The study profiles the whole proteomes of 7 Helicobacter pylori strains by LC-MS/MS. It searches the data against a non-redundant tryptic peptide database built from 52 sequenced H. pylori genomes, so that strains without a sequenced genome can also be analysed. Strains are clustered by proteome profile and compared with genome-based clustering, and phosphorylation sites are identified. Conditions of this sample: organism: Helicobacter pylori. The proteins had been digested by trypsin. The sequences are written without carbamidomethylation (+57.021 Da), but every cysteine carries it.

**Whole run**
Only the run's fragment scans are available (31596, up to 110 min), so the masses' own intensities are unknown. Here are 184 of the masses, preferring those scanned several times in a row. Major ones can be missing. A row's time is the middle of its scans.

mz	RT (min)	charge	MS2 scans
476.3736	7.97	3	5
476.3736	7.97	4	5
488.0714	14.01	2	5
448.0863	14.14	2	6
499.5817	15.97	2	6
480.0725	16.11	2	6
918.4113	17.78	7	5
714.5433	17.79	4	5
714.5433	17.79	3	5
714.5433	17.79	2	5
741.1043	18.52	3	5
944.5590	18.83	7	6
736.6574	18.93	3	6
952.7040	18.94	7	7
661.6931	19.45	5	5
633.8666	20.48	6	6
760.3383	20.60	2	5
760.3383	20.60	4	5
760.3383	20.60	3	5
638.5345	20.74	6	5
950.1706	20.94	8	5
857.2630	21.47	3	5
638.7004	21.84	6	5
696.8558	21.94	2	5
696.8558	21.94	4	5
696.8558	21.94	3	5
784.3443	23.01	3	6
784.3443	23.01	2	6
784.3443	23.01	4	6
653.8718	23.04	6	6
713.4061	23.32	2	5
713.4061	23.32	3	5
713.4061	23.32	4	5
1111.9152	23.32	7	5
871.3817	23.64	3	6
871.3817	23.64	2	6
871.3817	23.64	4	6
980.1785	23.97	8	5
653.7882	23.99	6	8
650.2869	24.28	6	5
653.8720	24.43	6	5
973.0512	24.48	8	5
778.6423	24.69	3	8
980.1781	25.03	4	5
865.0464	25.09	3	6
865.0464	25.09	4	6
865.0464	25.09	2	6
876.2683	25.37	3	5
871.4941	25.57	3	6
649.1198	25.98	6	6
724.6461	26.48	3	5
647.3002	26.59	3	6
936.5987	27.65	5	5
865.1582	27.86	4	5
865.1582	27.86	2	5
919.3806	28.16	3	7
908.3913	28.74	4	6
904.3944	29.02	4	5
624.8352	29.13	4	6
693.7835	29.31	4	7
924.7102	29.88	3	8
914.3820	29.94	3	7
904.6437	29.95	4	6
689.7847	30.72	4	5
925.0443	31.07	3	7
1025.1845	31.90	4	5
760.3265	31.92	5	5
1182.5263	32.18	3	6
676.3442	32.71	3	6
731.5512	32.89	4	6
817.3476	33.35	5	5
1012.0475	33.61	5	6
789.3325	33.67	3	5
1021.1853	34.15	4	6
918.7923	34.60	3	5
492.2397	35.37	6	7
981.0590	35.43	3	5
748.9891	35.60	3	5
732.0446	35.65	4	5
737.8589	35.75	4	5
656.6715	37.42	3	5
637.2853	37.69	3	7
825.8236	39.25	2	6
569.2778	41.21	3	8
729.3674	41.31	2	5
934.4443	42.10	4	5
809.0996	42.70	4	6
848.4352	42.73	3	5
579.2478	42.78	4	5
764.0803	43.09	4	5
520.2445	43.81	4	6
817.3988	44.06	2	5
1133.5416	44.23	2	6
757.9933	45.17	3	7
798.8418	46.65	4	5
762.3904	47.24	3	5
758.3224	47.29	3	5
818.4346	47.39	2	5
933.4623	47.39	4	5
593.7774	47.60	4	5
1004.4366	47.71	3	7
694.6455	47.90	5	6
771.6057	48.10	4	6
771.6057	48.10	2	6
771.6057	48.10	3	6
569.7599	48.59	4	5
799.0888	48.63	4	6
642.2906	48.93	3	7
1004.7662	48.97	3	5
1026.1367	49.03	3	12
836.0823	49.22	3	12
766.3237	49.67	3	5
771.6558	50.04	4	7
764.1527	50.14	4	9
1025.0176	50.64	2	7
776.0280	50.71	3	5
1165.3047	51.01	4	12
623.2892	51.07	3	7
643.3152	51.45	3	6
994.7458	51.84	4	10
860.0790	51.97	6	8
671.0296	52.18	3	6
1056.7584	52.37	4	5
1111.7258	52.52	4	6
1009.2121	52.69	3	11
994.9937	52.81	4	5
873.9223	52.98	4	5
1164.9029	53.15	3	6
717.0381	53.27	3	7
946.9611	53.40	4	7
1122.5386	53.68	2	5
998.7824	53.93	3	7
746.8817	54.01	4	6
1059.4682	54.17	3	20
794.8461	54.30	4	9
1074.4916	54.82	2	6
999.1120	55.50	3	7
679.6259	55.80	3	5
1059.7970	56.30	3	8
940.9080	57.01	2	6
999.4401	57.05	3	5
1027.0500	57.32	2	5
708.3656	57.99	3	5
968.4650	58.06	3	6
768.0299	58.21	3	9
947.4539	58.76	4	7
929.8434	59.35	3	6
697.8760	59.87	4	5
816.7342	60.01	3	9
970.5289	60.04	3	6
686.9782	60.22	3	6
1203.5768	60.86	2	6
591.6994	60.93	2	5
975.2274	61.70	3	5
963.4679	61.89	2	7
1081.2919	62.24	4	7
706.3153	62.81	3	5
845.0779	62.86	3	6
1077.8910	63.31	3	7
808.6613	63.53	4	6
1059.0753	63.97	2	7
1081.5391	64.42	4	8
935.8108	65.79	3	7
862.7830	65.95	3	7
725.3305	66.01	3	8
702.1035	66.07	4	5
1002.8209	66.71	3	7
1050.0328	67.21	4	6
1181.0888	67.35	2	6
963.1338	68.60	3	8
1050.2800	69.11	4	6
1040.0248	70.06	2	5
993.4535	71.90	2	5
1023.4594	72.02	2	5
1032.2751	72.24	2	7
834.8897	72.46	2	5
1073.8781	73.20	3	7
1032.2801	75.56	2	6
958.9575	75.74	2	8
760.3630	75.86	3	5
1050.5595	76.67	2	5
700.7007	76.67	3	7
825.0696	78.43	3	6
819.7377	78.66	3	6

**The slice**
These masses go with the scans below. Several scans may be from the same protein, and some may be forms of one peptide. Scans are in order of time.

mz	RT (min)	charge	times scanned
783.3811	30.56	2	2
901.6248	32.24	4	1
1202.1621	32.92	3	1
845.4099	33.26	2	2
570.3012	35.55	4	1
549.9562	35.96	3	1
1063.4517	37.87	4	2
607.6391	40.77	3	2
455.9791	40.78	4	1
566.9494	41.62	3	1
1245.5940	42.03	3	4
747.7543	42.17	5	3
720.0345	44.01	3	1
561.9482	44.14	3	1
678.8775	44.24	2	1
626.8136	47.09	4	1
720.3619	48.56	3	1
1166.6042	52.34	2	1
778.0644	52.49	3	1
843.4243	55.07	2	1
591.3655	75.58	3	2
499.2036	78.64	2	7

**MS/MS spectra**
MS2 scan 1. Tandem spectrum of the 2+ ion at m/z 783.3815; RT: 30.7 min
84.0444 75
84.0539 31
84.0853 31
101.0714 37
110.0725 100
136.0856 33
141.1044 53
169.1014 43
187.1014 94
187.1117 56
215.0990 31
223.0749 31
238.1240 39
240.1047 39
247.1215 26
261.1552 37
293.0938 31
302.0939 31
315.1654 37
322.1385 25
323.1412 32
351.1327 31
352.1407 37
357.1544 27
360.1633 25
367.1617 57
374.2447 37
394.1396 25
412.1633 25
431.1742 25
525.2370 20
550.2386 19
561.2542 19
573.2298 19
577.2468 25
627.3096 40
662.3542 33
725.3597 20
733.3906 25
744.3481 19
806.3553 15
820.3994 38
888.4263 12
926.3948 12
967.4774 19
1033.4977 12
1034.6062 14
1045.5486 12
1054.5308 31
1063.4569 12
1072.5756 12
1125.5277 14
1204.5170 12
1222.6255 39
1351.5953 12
Peptide candidates:
#1 DVEPASFSASNSINK, 99%
Source protein: Chemotaxis protein CheV3 (cheV3, O25154)
Marked peaks: Imm-E-H2O = 84.0444 | a2 = 187.1117 | b2 = 215.0990 | y2 = 261.1552 | internal NSI = 315.1654 | internal SFS = 322.1385 | y3 = 374.2447 | y6 = 662.3542 | y7 = 733.3906 | y8 = 820.3994 | y9 = 967.4774 | y10 = 1054.5308 | y11 = 1125.5277 | y12 = 1222.6255 | y13 = 1351.5953

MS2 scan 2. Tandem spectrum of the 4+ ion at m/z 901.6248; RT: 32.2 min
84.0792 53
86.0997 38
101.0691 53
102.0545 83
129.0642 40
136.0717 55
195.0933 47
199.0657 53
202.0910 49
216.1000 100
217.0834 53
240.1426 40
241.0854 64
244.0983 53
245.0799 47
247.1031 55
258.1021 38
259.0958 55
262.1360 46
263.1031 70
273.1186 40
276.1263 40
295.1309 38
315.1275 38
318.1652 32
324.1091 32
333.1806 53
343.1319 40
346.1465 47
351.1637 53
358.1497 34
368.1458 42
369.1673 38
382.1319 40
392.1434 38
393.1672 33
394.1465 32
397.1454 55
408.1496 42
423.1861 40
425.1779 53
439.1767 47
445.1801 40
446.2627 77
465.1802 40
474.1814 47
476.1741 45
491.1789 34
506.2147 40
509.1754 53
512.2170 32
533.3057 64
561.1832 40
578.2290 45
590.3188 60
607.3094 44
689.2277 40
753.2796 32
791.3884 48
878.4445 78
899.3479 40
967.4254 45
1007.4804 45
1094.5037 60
Peptide candidates:
#1 TNFDEYESEETQTQM[Oxidation]DSGGNETSESSNGSLADK, 75%
#2 TNFDEYESEETQTQM[Oxidation]NSGGNETSESSNGSLADK selected as M+1, 15%
Different peptides fit this precursor.
Source protein: Cag pathogenicity island protein (HP0527, Q75XH1), if the peptide is right
Marked peaks for the first candidate: Imm-K-NH3 = 84.0792 | Imm-L/I = 86.0997 | Imm-Q = 101.0691 | Imm-E = 102.0545 | b2 = 216.1000 | y2 = 262.1360 | y3 = 333.1806 | b3-NH3 = 346.1465 | internal FDE = 392.1434 | internal DEY = 408.1496 | y4 = 446.2627 | y5 = 533.3057 | y6 = 590.3188 | b6-NH3 = 753.2796 | y8 = 791.3884 | y9 = 878.4445 | b7 = 899.3479 | y10 = 1007.4804 | y11 = 1094.5037

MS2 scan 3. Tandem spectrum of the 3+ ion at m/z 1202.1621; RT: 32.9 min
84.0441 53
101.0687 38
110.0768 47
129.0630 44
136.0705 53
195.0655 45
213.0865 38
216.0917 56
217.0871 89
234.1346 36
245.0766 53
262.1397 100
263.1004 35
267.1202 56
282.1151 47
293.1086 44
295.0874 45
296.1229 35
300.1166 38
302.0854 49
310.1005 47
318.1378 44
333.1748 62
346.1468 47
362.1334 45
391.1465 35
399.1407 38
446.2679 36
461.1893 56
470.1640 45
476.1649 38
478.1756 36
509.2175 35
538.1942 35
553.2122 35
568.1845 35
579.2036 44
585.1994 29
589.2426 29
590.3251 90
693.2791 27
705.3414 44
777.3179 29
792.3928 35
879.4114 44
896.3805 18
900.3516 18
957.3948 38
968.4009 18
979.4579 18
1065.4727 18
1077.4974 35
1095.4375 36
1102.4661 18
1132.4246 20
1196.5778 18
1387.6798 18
Peptide candidates:
#1 TNFDEYESEETQTQM[Oxidation]DSGGNETSESSDGSLADK, 90%
Source protein: Cag pathogenicity island protein (HP0527, Q75XH1) (or a close relative)
Marked peaks: Imm-E-H2O = 84.0441 | Imm-Q = 101.0687 | b2 = 216.0917 | y2 = 262.1397 | y3 = 333.1748 | b3-NH3 = 346.1468 | internal SESS = 391.1465 | y4 = 446.2679 | b4 = 478.1756 | b5-H2O = 589.2426 | y6 = 590.3251 | y7 = 705.3414 | y16²⁺ = 777.3179 | y8 = 792.3928 | y9 = 879.4114 | b8-H2O = 968.4009 | y11-H2O = 1077.4974 | y11 = 1095.4375

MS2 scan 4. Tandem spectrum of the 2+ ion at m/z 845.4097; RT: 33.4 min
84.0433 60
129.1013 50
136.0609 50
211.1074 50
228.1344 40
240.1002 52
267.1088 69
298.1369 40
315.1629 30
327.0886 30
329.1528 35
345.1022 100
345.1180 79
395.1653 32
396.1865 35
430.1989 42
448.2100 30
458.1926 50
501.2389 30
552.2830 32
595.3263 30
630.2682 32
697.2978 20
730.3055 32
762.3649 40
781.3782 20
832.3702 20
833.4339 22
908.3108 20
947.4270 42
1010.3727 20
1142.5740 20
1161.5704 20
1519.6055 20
Peptide candidates:
#1 N[Deamidated]GGDIATINATNVDADK, 85%
Source protein: Cag pathogenicity island protein (HP0527, Q75XH1)
Marked peaks: y1-H2O = 129.1013 | y3-H2O = 315.1629 | b4-H2O = 327.0886 | b4 = 345.1022 | y4-H2O = 430.1989 | y4 = 448.2100 | b5 = 458.1926 | b7 = 630.2682 | y7 = 762.3649 | y9 = 947.4270 | y11 = 1161.5704

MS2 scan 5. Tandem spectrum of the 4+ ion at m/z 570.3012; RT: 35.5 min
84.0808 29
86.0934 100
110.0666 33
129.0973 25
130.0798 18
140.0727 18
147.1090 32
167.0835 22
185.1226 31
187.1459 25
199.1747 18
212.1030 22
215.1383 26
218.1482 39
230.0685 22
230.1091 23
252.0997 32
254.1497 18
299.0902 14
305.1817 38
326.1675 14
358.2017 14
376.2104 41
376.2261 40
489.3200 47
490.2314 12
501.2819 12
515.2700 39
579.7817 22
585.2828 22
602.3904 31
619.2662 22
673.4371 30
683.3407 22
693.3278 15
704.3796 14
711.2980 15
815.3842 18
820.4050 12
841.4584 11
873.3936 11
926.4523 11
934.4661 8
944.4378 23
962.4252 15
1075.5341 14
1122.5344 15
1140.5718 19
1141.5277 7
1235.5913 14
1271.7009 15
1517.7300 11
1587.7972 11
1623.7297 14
Peptide candidates:
#1 ETLETHHNITINDSALIASAK, 99%
Source protein: Chaperone protein ClpB (clpB, P71404)
Marked peaks: Imm-K-NH3 = 84.0808 | y1 = 147.1090 | y2 = 218.1482 | y3 = 305.1817 | b3-H2O = 326.1675 | y4-H2O = 358.2017 | y4 = 376.2261 | y5 = 489.3200 | b10-H2O²⁺ = 579.7817 | y6 = 602.3904 | y7 = 673.4371 | y19³⁺ = 683.3407 | b6-H2O = 693.3278 | b8-H2O = 944.4378 | b8 = 962.4252 | b9 = 1075.5341 | b14-H2O = 1587.7972

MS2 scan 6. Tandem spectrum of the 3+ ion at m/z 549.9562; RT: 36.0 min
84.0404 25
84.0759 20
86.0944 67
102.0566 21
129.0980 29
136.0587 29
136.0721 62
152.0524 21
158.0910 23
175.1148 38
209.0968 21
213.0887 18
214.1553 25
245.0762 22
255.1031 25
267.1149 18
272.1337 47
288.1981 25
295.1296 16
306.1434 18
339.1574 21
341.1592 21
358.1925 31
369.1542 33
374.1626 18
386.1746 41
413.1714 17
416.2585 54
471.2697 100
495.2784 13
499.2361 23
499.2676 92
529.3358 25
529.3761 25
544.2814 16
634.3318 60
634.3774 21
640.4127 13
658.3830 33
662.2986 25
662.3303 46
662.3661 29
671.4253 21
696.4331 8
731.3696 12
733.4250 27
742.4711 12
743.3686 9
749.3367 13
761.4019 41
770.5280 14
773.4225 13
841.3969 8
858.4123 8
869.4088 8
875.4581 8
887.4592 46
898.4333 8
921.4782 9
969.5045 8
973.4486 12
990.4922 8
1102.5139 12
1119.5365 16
Peptide candidates:
#1 DRNLYVNDEIQIR, 99%
Source protein: Cag pathogenicity island protein (HP0527, Q75XH1)
Marked peaks: Imm-L/I = 86.0944 | Imm-E = 102.0566 | y1-NH3 = 158.0910 | y1 = 175.1148 | internal DE = 245.0762 | b2-NH3 = 255.1031 | b2 = 272.1337 | y2 = 288.1981 | a3 = 358.1925 | b3-NH3 = 369.1542 | b3 = 386.1746 | y3 = 416.2585 | a4 = 471.2697 | b4 = 499.2676 | y4 = 529.3358 | precursor-NH3³⁺ = 544.2814 | a5 = 634.3318 | y5 = 658.3830 | b5 = 662.3303 | b6-H2O = 743.3686 | b6 = 761.4019 | y6 = 773.4225 | b7-NH3 = 858.4123 | b7 = 875.4581 | y7 = 887.4592 | y8-NH3 = 969.5045 | b8-NH3 = 973.4486 | b8 = 990.4922 | b9-NH3 = 1102.5139 | b9 = 1119.5365

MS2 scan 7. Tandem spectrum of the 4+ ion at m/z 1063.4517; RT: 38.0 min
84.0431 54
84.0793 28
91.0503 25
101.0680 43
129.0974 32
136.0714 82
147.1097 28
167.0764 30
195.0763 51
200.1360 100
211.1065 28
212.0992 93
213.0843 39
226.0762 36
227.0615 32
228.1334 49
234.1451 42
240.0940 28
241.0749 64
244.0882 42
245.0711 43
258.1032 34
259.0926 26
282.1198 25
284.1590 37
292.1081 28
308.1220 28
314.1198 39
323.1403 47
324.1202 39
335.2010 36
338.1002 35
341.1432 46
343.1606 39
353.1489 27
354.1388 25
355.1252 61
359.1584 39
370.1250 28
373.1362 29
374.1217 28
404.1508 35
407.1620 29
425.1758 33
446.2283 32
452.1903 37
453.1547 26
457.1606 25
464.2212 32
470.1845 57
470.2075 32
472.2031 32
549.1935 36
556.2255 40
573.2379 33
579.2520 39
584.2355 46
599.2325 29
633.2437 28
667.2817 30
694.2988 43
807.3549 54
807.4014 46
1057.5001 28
Peptide candidates:
#1 NLDEETQELNEEDDQENNEYQEETQM[Oxidation]DLIDDETSK selected as M+2, 50%
#2 NLDEETQELN[Deamidated]EEDDQENNEYQEETQM[Oxidation]DLIDDETSK selected as M+1, 10%
#3 NLDEETQELNEEDDQENN[Deamidated]EYQEETQM[Oxidation]DLIDDETSK selected as M+1, 10%
#4 NLDEETQELNEEDDQEN[Deamidated]NEYQEETQM[Oxidation]DLIDDETSK selected as M+1, 10%
Deamidation and a 13C precursor both add about 1 Da.
Source protein: a variant or close relative of Cag pathogenicity island protein (HP0527, Q75XH1), if the peptide is right
Marked peaks for the first candidate: Imm-E-H2O = 84.0431 | Imm-K-NH3 = 84.0793 | Imm-Q = 101.0680 | y1 = 147.1097 | a2 = 200.1360 | b2-NH3 = 211.1065 | b2 = 228.1334 | y2 = 234.1451 | y3 = 335.2010 | internal ETQ-H2O = 341.1432 | b3 = 343.1606 | internal NEE-H2O = 355.1252 | internal ETQ = 359.1584 | internal NEE = 373.1362 | internal DEE = 374.1217 | y4-H2O = 446.2283 | y4 = 464.2212 | b4 = 472.2031 | y5 = 579.2520 | b5-NH3 = 584.2355 | y6 = 694.2988 | y7 = 807.3549

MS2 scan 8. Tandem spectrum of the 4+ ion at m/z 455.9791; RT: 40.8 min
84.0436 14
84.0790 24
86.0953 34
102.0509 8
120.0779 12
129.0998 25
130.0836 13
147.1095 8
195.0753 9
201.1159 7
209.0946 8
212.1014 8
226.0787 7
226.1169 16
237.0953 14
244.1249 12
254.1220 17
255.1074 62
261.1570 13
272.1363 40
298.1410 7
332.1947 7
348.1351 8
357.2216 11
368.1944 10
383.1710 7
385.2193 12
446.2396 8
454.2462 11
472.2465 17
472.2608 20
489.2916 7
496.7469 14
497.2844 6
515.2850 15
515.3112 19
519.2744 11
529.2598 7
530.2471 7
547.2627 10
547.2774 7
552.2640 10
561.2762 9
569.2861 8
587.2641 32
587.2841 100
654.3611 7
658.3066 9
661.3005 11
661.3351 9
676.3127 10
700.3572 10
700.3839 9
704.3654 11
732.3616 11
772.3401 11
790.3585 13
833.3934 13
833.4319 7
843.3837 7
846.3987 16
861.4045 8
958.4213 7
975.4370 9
Peptide candidates:
#1 DRLSDLENRFENANK, 99%
Source protein: PZ8b (C2842_05150, A0AAC8SB44)
Marked peaks: Imm-E-H2O = 84.0436 | Imm-K-NH3 = 84.0790 | Imm-L/I = 86.0953 | Imm-F = 120.0779 | y1-H2O = 129.0998 | y1-NH3 = 130.0836 | y1 = 147.1095 | y2-NH3 = 244.1249 | b2-H2O = 254.1220 | b2-NH3 = 255.1074 | y2 = 261.1570 | b2 = 272.1363 | y3 = 332.1947 | a3 = 357.2216 | b3-NH3 = 368.1944 | b3 = 385.2193 | y4 = 446.2396 | b4-H2O = 454.2462 | b4 = 472.2465 | y8²⁺ = 496.7469 | internal ENRF = 547.2627 | y9-H2O²⁺ = 552.2640 | y9²⁺ = 561.2762 | y14³⁺ = 569.2861 | b5 = 587.2841 | b6 = 700.3572 | b13-NH3²⁺ = 772.3401 | y7-NH3 = 861.4045 | y8-NH3 = 975.4370

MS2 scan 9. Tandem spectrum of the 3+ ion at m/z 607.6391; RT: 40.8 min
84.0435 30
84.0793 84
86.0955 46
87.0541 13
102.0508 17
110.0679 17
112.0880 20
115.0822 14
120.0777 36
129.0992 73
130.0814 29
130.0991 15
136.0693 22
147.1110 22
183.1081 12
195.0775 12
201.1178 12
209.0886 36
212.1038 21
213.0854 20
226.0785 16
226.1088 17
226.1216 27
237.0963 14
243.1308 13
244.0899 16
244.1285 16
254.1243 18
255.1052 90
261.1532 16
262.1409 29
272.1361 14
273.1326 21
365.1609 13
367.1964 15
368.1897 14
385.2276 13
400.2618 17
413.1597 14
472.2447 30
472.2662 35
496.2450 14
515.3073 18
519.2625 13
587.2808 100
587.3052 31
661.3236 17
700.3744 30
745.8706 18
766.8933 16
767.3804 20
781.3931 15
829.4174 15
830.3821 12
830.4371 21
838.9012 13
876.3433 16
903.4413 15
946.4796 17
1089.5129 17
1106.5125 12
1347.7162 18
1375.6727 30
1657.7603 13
Same neutral mass as scan 8, in a different charge state and at about the same time. Recurring here: that scan's b2, b3, b4, b5, y1 and y2.
Peptide candidates:
#1 DRLSDLENRFENANK, 99%
Source protein: PZ8b (C2842_05150, A0AAC8SB44)
Marked peaks: Imm-E-H2O = 84.0435 | Imm-K-NH3 = 84.0793 | Imm-L/I = 86.0955 | Imm-N = 87.0541 | Imm-R-NH3 = 112.0880 | y1-NH3 = 130.0814 | y1 = 147.1110 | y2-NH3 = 244.1285 | b2-H2O = 254.1243 | b2-NH3 = 255.1052 | y2 = 261.1532 | b2 = 272.1361 | b3-H2O = 367.1964 | b3-NH3 = 368.1897 | b3 = 385.2276 | b4 = 472.2447 | b5 = 587.2808 | b6 = 700.3744 | y13-NH3²⁺ = 766.8933 | b7 = 829.4174 | b11 = 1375.6727 | b14-NH3 = 1657.7603

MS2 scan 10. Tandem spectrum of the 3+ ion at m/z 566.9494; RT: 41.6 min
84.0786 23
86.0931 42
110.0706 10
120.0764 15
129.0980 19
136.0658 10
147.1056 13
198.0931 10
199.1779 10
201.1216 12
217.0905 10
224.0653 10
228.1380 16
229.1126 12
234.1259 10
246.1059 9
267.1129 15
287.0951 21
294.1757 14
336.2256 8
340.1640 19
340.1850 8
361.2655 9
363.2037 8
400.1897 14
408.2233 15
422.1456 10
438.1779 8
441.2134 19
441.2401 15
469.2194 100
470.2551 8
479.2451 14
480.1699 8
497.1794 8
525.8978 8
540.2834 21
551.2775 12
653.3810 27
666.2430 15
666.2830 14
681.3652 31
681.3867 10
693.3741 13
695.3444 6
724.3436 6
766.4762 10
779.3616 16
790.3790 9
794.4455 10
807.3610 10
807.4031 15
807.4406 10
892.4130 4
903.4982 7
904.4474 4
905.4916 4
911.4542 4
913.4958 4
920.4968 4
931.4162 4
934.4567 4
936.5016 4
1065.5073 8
Peptide candidates:
#1 S[Phospho]RNEVLLNGDINFK, 95%
Source protein: Translation initiation factor IF-3 (infC, P55973)
Marked peaks: Imm-K-NH3 = 84.0786 | internal NGD = 287.0951 | y2 = 294.1757 | b3-H3PO4 = 340.1640 | internal RNE = 400.1897 | y3 = 408.2233 | b4-H3PO4 = 469.2194 | b5 = 666.2430 | b6-H3PO4 = 681.3652 | y6 = 693.3741 | b6 = 779.3616 | y7-NH3 = 790.3790 | b7-H3PO4 = 794.4455 | y7 = 807.4031 | b7 = 892.4130 | y8 = 920.4968

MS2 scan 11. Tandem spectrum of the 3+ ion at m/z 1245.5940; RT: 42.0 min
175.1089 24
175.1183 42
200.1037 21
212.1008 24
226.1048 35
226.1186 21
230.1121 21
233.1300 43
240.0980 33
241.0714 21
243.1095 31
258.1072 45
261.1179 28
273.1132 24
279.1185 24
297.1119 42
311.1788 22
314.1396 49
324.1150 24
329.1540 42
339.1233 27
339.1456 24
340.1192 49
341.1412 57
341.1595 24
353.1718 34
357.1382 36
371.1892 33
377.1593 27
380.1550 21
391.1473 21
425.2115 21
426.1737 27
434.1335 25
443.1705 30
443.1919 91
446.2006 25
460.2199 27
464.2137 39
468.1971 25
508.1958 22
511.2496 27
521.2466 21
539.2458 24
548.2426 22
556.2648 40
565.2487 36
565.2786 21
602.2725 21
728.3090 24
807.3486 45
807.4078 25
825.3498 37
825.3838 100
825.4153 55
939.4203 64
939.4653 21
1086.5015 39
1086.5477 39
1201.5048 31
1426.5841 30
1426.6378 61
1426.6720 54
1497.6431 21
Peptide candidates:
#1 NAQEIVTQAQSLNNQQNNQNAPQDFNPYTSSDR, 90%
Source protein: Outer membrane protein HopZ (hopZ, A0A377RNP4)
Marked peaks: y1 = 175.1183 | y2-NH3 = 273.1132 | b3-NH3 = 297.1119 | b3 = 314.1396 | internal PQD = 341.1412 | internal QEI = 371.1892 | internal TSSD = 391.1473 | b4-NH3 = 426.1737 | b4 = 443.1919 | y4-H2O = 446.2006 | y4 = 464.2137 | b5-NH3 = 539.2458 | y5-NH3 = 548.2426 | b5 = 556.2648 | y5 = 565.2487 | y6 = 728.3090 | y7-H2O = 807.3486 | y7 = 825.3838 | y8 = 939.4203 | y9 = 1086.5015 | y10 = 1201.5048 | y12 = 1426.6378 | y13 = 1497.6431

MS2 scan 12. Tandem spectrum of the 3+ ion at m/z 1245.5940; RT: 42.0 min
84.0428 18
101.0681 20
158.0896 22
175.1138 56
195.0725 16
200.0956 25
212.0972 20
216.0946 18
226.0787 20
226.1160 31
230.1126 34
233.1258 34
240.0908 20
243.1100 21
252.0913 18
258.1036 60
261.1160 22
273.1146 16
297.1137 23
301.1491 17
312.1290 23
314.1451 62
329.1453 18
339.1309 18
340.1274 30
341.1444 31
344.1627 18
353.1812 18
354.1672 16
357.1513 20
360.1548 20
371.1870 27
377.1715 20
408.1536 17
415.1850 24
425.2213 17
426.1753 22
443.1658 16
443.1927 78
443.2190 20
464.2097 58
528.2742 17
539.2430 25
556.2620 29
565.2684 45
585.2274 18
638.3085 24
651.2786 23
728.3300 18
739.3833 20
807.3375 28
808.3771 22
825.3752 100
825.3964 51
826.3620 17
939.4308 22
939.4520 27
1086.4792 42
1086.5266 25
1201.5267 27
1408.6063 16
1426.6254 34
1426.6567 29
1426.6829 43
Same precursor as scan 11 and at about the same time. The peaks in common include scan 11's b5, y1, y4, y7, y8, y9, y10 and y12.
Peptide candidates:
#1 NAQEIVTQAQSLNNQQNNQNAPQDFNPYTSSDR, 90%
Source protein: Outer membrane protein HopZ (hopZ, A0A377RNP4)
Marked peaks: Imm-E-H2O = 84.0428 | Imm-Q = 101.0681 | a2 = 158.0896 | y1 = 175.1138 | internal QS = 216.0946 | internal PQ = 226.1160 | internal TQ = 230.1126 | internal NQ = 243.1100 | y2-NH3 = 273.1146 | b3-NH3 = 297.1137 | internal TQA = 301.1491 | b3 = 314.1451 | internal AQE = 329.1453 | internal PQD = 341.1444 | internal QEI-H2O = 353.1812 | internal NNQ = 357.1513 | y3-NH3 = 360.1548 | internal QEI = 371.1870 | y3 = 377.1715 | b4-NH3 = 426.1753 | b4 = 443.1927 | internal QSLN = 443.2190 | y4 = 464.2097 | a5 = 528.2742 | b5-NH3 = 539.2430 | b5 = 556.2620 | y5 = 565.2684 | b6-NH3 = 638.3085 | y6 = 728.3300 | b7-NH3 = 739.3833 | y7-H2O = 807.3375 | y7-NH3 = 808.3771 | y7 = 825.3752 | y8 = 939.4308 | y9 = 1086.4792 | y10 = 1201.5267 | y12-H2O = 1408.6063 | y12 = 1426.6254

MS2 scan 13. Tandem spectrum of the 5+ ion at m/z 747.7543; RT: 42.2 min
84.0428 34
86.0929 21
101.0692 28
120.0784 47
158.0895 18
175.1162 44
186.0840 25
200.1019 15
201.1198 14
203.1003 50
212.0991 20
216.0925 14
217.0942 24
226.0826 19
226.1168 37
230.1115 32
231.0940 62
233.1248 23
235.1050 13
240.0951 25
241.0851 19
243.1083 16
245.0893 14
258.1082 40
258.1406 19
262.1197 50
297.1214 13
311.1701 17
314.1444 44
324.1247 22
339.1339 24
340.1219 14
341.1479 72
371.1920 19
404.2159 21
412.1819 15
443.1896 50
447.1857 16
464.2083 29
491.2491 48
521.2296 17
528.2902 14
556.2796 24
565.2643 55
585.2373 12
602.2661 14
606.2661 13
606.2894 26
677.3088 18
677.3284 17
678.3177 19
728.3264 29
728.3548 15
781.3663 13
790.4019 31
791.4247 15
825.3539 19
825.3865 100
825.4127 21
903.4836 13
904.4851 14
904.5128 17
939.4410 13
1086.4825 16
Same neutral mass as scan 11, in a different charge state and at about the same time. Shared peaks include that scan's b3, b4, y1, y4, y6, y7, y8 and y9.
Peptide candidates:
#1 NAQEIVTQAQSLNNQQNNQNAPQDFNPYTSSDR, 90%
Source protein: Outer membrane protein HopZ (hopZ, A0A377RNP4)
Marked peaks: Imm-E-H2O = 84.0428 | Imm-Q = 101.0692 | Imm-F = 120.0784 | a2 = 158.0895 | y1 = 175.1162 | b2 = 186.0840 | b3-NH3 = 297.1214 | b3 = 314.1444 | internal PQD = 341.1479 | internal QEI = 371.1920 | internal APQD = 412.1819 | b4 = 443.1896 | y4-NH3 = 447.1857 | y4 = 464.2083 | b5 = 556.2796 | y5 = 565.2643 | internal PQDFN = 602.2661 | y6 = 728.3264 | y7 = 825.3865 | y8 = 939.4410 | y9 = 1086.4825

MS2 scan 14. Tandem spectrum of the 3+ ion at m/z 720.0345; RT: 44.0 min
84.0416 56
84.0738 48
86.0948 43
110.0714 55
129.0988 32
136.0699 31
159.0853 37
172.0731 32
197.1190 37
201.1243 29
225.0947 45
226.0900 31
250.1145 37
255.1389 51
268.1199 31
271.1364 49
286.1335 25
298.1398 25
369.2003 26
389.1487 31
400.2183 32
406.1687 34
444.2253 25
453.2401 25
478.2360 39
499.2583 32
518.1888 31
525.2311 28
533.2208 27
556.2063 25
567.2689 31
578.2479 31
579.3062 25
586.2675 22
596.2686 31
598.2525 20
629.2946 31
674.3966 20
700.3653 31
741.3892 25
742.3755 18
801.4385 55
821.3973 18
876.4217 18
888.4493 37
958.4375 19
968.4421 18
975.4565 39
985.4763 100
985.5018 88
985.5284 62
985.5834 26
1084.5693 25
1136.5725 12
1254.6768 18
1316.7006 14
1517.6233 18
Peptide candidates:
#1 NGVVENYQAVVPSTWNAGPR, 99%
Source protein: Nickel-dependent hydrogenase large subunit (F7218_07490, A0A7K1P1Y1)
Marked peaks: b2 = 172.0731 | y2-NH3 = 255.1389 | b3 = 271.1364 | y4 = 400.2183 | b5 = 499.2583 | internal PSTWN = 586.2675 | b6-NH3 = 596.2686 | y6 = 700.3653 | y7 = 801.4385 | y15-H2O²⁺ = 821.3973 | y8 = 888.4493 | b9-NH3 = 958.4375 | y9-NH3 = 968.4421 | b9 = 975.4565 | y9 = 985.4763 | y18-NH3²⁺ = 985.5018 | y10 = 1084.5693 | y12 = 1254.6768

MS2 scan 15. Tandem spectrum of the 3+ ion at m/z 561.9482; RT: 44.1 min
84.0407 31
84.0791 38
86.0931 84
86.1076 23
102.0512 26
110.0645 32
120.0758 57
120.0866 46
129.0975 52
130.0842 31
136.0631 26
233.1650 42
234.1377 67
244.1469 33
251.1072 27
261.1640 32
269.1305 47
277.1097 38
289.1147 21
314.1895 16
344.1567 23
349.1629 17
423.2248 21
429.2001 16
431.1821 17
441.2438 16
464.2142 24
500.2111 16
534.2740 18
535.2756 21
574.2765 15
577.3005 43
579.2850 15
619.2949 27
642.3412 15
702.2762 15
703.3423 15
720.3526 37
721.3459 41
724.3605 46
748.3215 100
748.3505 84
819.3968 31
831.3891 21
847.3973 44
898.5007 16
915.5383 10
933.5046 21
Peptide candidates:
#1 ERFEGEVLFLDDSK, 99%
Source protein: Chemotaxis protein CheV3 (cheV3, O25154)
Marked peaks: Imm-K-NH3 = 84.0791 | a1 = 102.0512 | y1-NH3 = 130.0842 | y2 = 234.1377 | b2-NH3 = 269.1305 | y3 = 349.1629 | internal LDDS = 431.1821 | y4 = 464.2142 | y5 = 577.3005 | b5 = 619.2949 | y6 = 724.3605 | b6 = 748.3215 | y7-H2O = 819.3968 | b7 = 847.3973

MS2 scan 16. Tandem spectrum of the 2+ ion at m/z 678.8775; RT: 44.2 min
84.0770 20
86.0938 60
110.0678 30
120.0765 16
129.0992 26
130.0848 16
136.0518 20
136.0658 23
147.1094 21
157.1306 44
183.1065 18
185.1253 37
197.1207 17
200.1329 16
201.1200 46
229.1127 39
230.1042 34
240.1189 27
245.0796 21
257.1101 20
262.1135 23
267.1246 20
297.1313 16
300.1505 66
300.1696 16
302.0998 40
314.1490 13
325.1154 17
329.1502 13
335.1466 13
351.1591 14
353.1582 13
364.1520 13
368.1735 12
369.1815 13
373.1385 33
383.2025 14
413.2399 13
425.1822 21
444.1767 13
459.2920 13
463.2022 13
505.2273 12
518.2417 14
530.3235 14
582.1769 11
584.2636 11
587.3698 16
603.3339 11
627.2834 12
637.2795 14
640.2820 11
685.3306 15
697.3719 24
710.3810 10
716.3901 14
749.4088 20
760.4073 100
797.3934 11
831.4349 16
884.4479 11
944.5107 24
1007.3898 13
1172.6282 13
Peptide candidates:
#1 AIDLIDEGAAQLK, 99%
Source protein: Chaperone protein ClpB (clpB, P71404)
Marked peaks: Imm-L/I = 86.0938 | y1-H2O = 129.0992 | y1-NH3 = 130.0848 | y1 = 147.1094 | a2 = 157.1306 | b2 = 185.1253 | b3 = 300.1505 | internal DEG = 302.0998 | internal EGAA = 329.1502 | internal DEGA = 373.1385 | b4 = 413.2399 | y4 = 459.2920 | y5 = 530.3235 | y6 = 587.3698 | y7 = 716.3901 | y8 = 831.4349 | y9 = 944.5107 | y11 = 1172.6282

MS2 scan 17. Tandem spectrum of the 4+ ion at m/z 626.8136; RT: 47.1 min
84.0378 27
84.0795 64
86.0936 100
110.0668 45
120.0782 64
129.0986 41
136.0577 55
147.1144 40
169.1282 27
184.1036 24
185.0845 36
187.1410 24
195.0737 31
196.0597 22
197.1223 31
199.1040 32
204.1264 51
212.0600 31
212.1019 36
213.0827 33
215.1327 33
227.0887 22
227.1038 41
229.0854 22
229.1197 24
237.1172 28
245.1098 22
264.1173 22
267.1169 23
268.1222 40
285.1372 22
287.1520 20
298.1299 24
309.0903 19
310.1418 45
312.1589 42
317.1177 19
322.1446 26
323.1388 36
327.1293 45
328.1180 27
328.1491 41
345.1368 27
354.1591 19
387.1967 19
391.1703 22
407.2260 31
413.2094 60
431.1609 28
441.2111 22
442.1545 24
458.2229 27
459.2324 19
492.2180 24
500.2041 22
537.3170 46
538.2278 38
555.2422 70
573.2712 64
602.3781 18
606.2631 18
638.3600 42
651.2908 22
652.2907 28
Peptide candidates:
#1 QTDIDPVPETLSDNNNLTYGIGK, 90%
Source protein: Chemotaxis protein CheW (cheW, O25152)
Marked peaks: Imm-K-NH3 = 84.0795 | Imm-L/I = 86.0936 | y1 = 147.1144 | y2 = 204.1264 | b2-H2O = 212.1019 | b2-NH3 = 213.0827 | internal PET-H2O = 310.1418 | internal DPV = 312.1589 | internal SDN = 317.1177 | internal TYG = 322.1446 | b3-H2O = 327.1293 | b3-NH3 = 328.1180 | internal PET = 328.1491 | b3 = 345.1368 | internal SDNN = 431.1609 | b4-NH3 = 441.2111 | b4 = 458.2229 | y5 = 537.3170 | b5-H2O = 555.2422 | b5 = 573.2712 | y6 = 638.3600 | b6-H2O = 652.2907

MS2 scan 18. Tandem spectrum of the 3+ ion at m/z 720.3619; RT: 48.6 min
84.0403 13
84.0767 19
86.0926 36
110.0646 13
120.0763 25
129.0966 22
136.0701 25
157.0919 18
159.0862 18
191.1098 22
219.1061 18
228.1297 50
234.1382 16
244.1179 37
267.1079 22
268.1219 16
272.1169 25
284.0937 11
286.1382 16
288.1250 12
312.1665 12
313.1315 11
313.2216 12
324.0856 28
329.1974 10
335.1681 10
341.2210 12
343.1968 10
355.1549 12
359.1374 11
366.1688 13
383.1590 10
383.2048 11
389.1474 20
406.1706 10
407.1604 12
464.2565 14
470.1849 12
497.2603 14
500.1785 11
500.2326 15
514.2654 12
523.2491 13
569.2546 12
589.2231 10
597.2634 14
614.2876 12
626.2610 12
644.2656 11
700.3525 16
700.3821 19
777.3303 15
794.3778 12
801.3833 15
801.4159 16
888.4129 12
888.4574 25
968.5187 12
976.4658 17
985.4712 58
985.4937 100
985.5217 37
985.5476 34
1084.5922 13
Against scan 14, this peptide measures about 0.98 Da heavier. The peaks in common include scan 14's y6, y9 and y10. Shifted by that mass: that scan's b3 to 272.1169, b5 to 500.2326.
Peptide candidates:
#1 N[Deamidated]GVVENYQAVVPSTWNAGPR, 95%
Source protein: Nickel-dependent hydrogenase large subunit (F7218_07490, A0A7K1P1Y1)
Marked peaks: b3 = 272.1169 | internal PST = 286.1382 | y3-NH3 = 312.1665 | y3 = 329.1974 | y4-NH3 = 383.2048 | internal ENY-H2O = 389.1474 | internal NYQ = 406.1706 | internal ENY = 407.1604 | y5-NH3 = 497.2603 | b5 = 500.2326 | y5 = 514.2654 | b6-NH3 = 597.2634 | b6 = 614.2876 | y6 = 700.3525 | b7 = 777.3303 | y7 = 801.4159 | y8 = 888.4129 | b9 = 976.4658 | y9 = 985.4937 | y10 = 1084.5922

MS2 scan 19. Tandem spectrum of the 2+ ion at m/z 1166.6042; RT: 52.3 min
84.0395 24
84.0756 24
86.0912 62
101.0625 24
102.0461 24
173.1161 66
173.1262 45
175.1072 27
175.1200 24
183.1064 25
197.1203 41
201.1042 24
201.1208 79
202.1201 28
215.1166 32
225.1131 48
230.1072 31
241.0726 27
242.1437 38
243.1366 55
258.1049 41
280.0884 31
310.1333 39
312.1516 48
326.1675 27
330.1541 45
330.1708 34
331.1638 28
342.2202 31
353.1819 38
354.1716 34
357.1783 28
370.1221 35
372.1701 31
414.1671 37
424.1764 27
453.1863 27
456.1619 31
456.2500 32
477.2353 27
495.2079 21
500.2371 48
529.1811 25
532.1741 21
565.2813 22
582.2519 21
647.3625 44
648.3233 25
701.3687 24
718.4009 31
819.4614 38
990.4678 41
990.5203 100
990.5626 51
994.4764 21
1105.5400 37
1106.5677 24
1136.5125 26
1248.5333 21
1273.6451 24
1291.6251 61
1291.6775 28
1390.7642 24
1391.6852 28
Peptide candidates:
#1 SIELQEIEVWDGNTASSNALR, 90%
Source protein: 2-oxoacid:ferredoxin oxidoreductase subunit alpha (HGK51_05280, A0ABD7CCW7)
Marked peaks: a2 = 173.1262 | y1 = 175.1200 | b2 = 201.1208 | b2+i = 202.1201 | b3-H2O = 312.1516 | b3 = 330.1708 | y3-NH3 = 342.2202 | y4-NH3 = 456.2500 | internal ELQE = 500.2371 | y6 = 647.3625 | y7-NH3 = 701.3687 | y7 = 718.4009 | y8 = 819.4614 | y10 = 990.5203 | y11 = 1105.5400 | y12-H2O = 1273.6451 | y12 = 1291.6251

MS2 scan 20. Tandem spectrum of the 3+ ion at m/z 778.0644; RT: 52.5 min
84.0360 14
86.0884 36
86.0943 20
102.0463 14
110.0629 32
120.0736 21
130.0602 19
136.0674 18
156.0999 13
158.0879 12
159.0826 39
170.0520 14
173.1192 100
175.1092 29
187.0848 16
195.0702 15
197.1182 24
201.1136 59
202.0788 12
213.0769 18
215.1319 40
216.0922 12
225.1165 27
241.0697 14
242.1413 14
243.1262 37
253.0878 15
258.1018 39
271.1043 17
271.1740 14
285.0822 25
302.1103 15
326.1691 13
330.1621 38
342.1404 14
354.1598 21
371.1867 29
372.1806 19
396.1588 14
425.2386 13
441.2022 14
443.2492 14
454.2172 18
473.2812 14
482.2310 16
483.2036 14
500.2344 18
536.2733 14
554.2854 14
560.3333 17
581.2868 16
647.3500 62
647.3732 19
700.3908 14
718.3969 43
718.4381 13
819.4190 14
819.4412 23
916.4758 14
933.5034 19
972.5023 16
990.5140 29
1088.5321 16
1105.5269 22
The same neutral mass as scan 19, at another charge and at about the same time. Shared peaks include that scan's b3, y6, y7, y10 and y11.
Peptide candidates:
#1 SIELQEIEVWDGNTASSNALR, 99%
Source protein: 2-oxoacid:ferredoxin oxidoreductase subunit alpha (HGK51_05280, A0ABD7CCW7)
Marked peaks: Imm-L/I = 86.0943 | y1-NH3 = 158.0879 | y2-NH3 = 271.1740 | b3 = 330.1621 | internal EIE = 372.1806 | b4-H2O = 425.2386 | b4 = 443.2492 | y4 = 473.2812 | internal ELQE = 500.2344 | b5-NH3 = 554.2854 | y5 = 560.3333 | y6 = 647.3500 | y7-H2O = 700.3908 | y7 = 718.3969 | y8 = 819.4412 | y9-NH3 = 916.4758 | y9 = 933.5034 | y10-H2O = 972.5023 | y10 = 990.5140 | y11-NH3 = 1088.5321 | y11 = 1105.5269

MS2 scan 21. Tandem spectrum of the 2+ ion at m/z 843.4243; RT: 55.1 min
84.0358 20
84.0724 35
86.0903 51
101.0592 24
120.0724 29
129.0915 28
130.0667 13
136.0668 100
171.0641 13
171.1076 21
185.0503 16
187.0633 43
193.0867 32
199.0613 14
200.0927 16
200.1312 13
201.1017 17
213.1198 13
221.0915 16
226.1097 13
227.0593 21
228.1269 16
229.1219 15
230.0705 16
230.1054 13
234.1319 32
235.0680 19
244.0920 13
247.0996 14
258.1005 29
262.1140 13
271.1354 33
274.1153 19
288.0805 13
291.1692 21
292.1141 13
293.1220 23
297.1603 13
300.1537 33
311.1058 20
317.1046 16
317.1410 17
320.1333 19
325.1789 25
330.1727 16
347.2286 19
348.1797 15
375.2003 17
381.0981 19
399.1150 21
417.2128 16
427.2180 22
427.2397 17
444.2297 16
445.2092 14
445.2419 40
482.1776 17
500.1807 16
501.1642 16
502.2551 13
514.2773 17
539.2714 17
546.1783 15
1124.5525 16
Peptide candidates:
#1 EGLYVLNFMSSPGSGK, 90%
Source protein: Hydrogenase/urease maturation factor HypB (hypB, Q9ZKU8)
Marked peaks: y3 = 291.1692 | b3 = 300.1537 | y4-H2O = 330.1727 | y4 = 348.1797 | y5-H2O = 427.2397 | b4-H2O = 445.2092 | y5 = 445.2419 | y6-H2O = 514.2773 | y11 = 1124.5525

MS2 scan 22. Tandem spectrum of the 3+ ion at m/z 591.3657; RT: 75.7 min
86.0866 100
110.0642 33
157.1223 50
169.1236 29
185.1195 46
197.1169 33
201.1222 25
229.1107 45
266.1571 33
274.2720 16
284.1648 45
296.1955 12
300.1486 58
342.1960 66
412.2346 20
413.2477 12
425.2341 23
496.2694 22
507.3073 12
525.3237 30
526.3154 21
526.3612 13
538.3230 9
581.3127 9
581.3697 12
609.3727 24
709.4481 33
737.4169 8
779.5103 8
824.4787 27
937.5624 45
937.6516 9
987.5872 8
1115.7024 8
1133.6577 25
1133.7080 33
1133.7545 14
Peptide candidates:
#1 IALDLLPVIDALLGAHK, 99%
Source protein: a variant or close relative of Protein GrpE (grpE, A0AAE7DTC8)
Marked peaks: y4 = 412.2346 | b4 = 413.2477 | y5 = 525.3237 | internal PVIDAL = 609.3727 | y7 = 709.4481 | y8 = 824.4787 | y9 = 937.5624 | y11 = 1133.7080

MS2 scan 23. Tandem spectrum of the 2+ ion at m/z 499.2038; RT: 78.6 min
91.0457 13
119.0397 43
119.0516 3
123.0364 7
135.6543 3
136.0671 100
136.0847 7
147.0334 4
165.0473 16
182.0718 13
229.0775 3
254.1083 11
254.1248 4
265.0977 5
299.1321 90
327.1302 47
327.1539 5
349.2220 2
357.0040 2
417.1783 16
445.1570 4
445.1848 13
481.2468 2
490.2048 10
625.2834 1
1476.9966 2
Peptide candidates: unassigned

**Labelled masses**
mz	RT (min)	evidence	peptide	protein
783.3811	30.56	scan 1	DVEPASFSASNSINK	cheV3
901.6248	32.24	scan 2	TNFDEYESEETQTQM[Oxidation]DSGGNETSESSNGSLADK (uncertain)	Cag pathogenicity island protein (Q75XH1), if the peptide is right
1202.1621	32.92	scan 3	TNFDEYESEETQTQM[Oxidation]DSGGNETSESSDGSLADK	Cag pathogenicity island protein (Q75XH1) (or a close relative)
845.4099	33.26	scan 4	N[Deamidated]GGDIATINATNVDADK	Cag pathogenicity island protein (Q75XH1)
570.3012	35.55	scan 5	ETLETHHNITINDSALIASAK	clpB
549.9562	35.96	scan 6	DRNLYVNDEIQIR	Cag pathogenicity island protein (Q75XH1)
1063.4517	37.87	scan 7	NLDEETQELNEEDDQENNEYQEETQM[Oxidation]DLIDDETSK selected as M+2 (uncertain)	a variant or close relative of Cag pathogenicity island protein (Q75XH1), if the peptide is right
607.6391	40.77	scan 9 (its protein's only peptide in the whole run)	DRLSDLENRFENANK	PZ8b (A0AAC8SB44) (rests on one peptide)
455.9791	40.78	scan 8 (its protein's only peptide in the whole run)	DRLSDLENRFENANK	PZ8b (A0AAC8SB44) (rests on one peptide)
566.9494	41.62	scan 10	S[Phospho]RNEVLLNGDINFK	infC
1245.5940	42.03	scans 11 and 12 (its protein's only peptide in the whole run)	NAQEIVTQAQSLNNQQNNQNAPQDFNPYTSSDR	hopZ (rests on one peptide)
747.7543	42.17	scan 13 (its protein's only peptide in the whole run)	NAQEIVTQAQSLNNQQNNQNAPQDFNPYTSSDR	hopZ (rests on one peptide)
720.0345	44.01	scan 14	NGVVENYQAVVPSTWNAGPR	Nickel-dependent hydrogenase large subunit (A0A7K1P1Y1)
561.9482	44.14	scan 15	ERFEGEVLFLDDSK	cheV3
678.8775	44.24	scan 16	AIDLIDEGAAQLK	clpB
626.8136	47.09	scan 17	QTDIDPVPETLSDNNNLTYGIGK	cheW
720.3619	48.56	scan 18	N[Deamidated]GVVENYQAVVPSTWNAGPR	Nickel-dependent hydrogenase large subunit (A0A7K1P1Y1)
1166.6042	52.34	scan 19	SIELQEIEVWDGNTASSNALR	2-oxoacid:ferredoxin oxidoreductase subunit alpha (A0ABD7CCW7)
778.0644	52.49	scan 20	SIELQEIEVWDGNTASSNALR	2-oxoacid:ferredoxin oxidoreductase subunit alpha (A0ABD7CCW7)
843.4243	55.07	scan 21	EGLYVLNFMSSPGSGK	hypB
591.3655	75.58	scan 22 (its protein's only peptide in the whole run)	IALDLLPVIDALLGAHK	a variant or close relative of grpE (rests on one peptide)
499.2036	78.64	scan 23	unlabelled	-

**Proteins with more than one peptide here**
- Scans 1 and 15: 2 peptides of Chemotaxis protein CheV3 (cheV3, O25154). These scans cover residues 121-135 and 177-190 of its 311 residues.
- Scans 3, 4 and 6: 3 peptides of Cag pathogenicity island protein (HP0527, Q75XH1). These scans cover residues 55-87, 379-391 and 1624-1640 of its 2002 residues. 1 of the peptides could also come from a close relative. Scans 2 and 7 may belong here too.
- Scans 5 and 16: 2 peptides of Chaperone protein ClpB (clpB, P71404). These scans cover residues 352-372 and 387-399 of its 856 residues.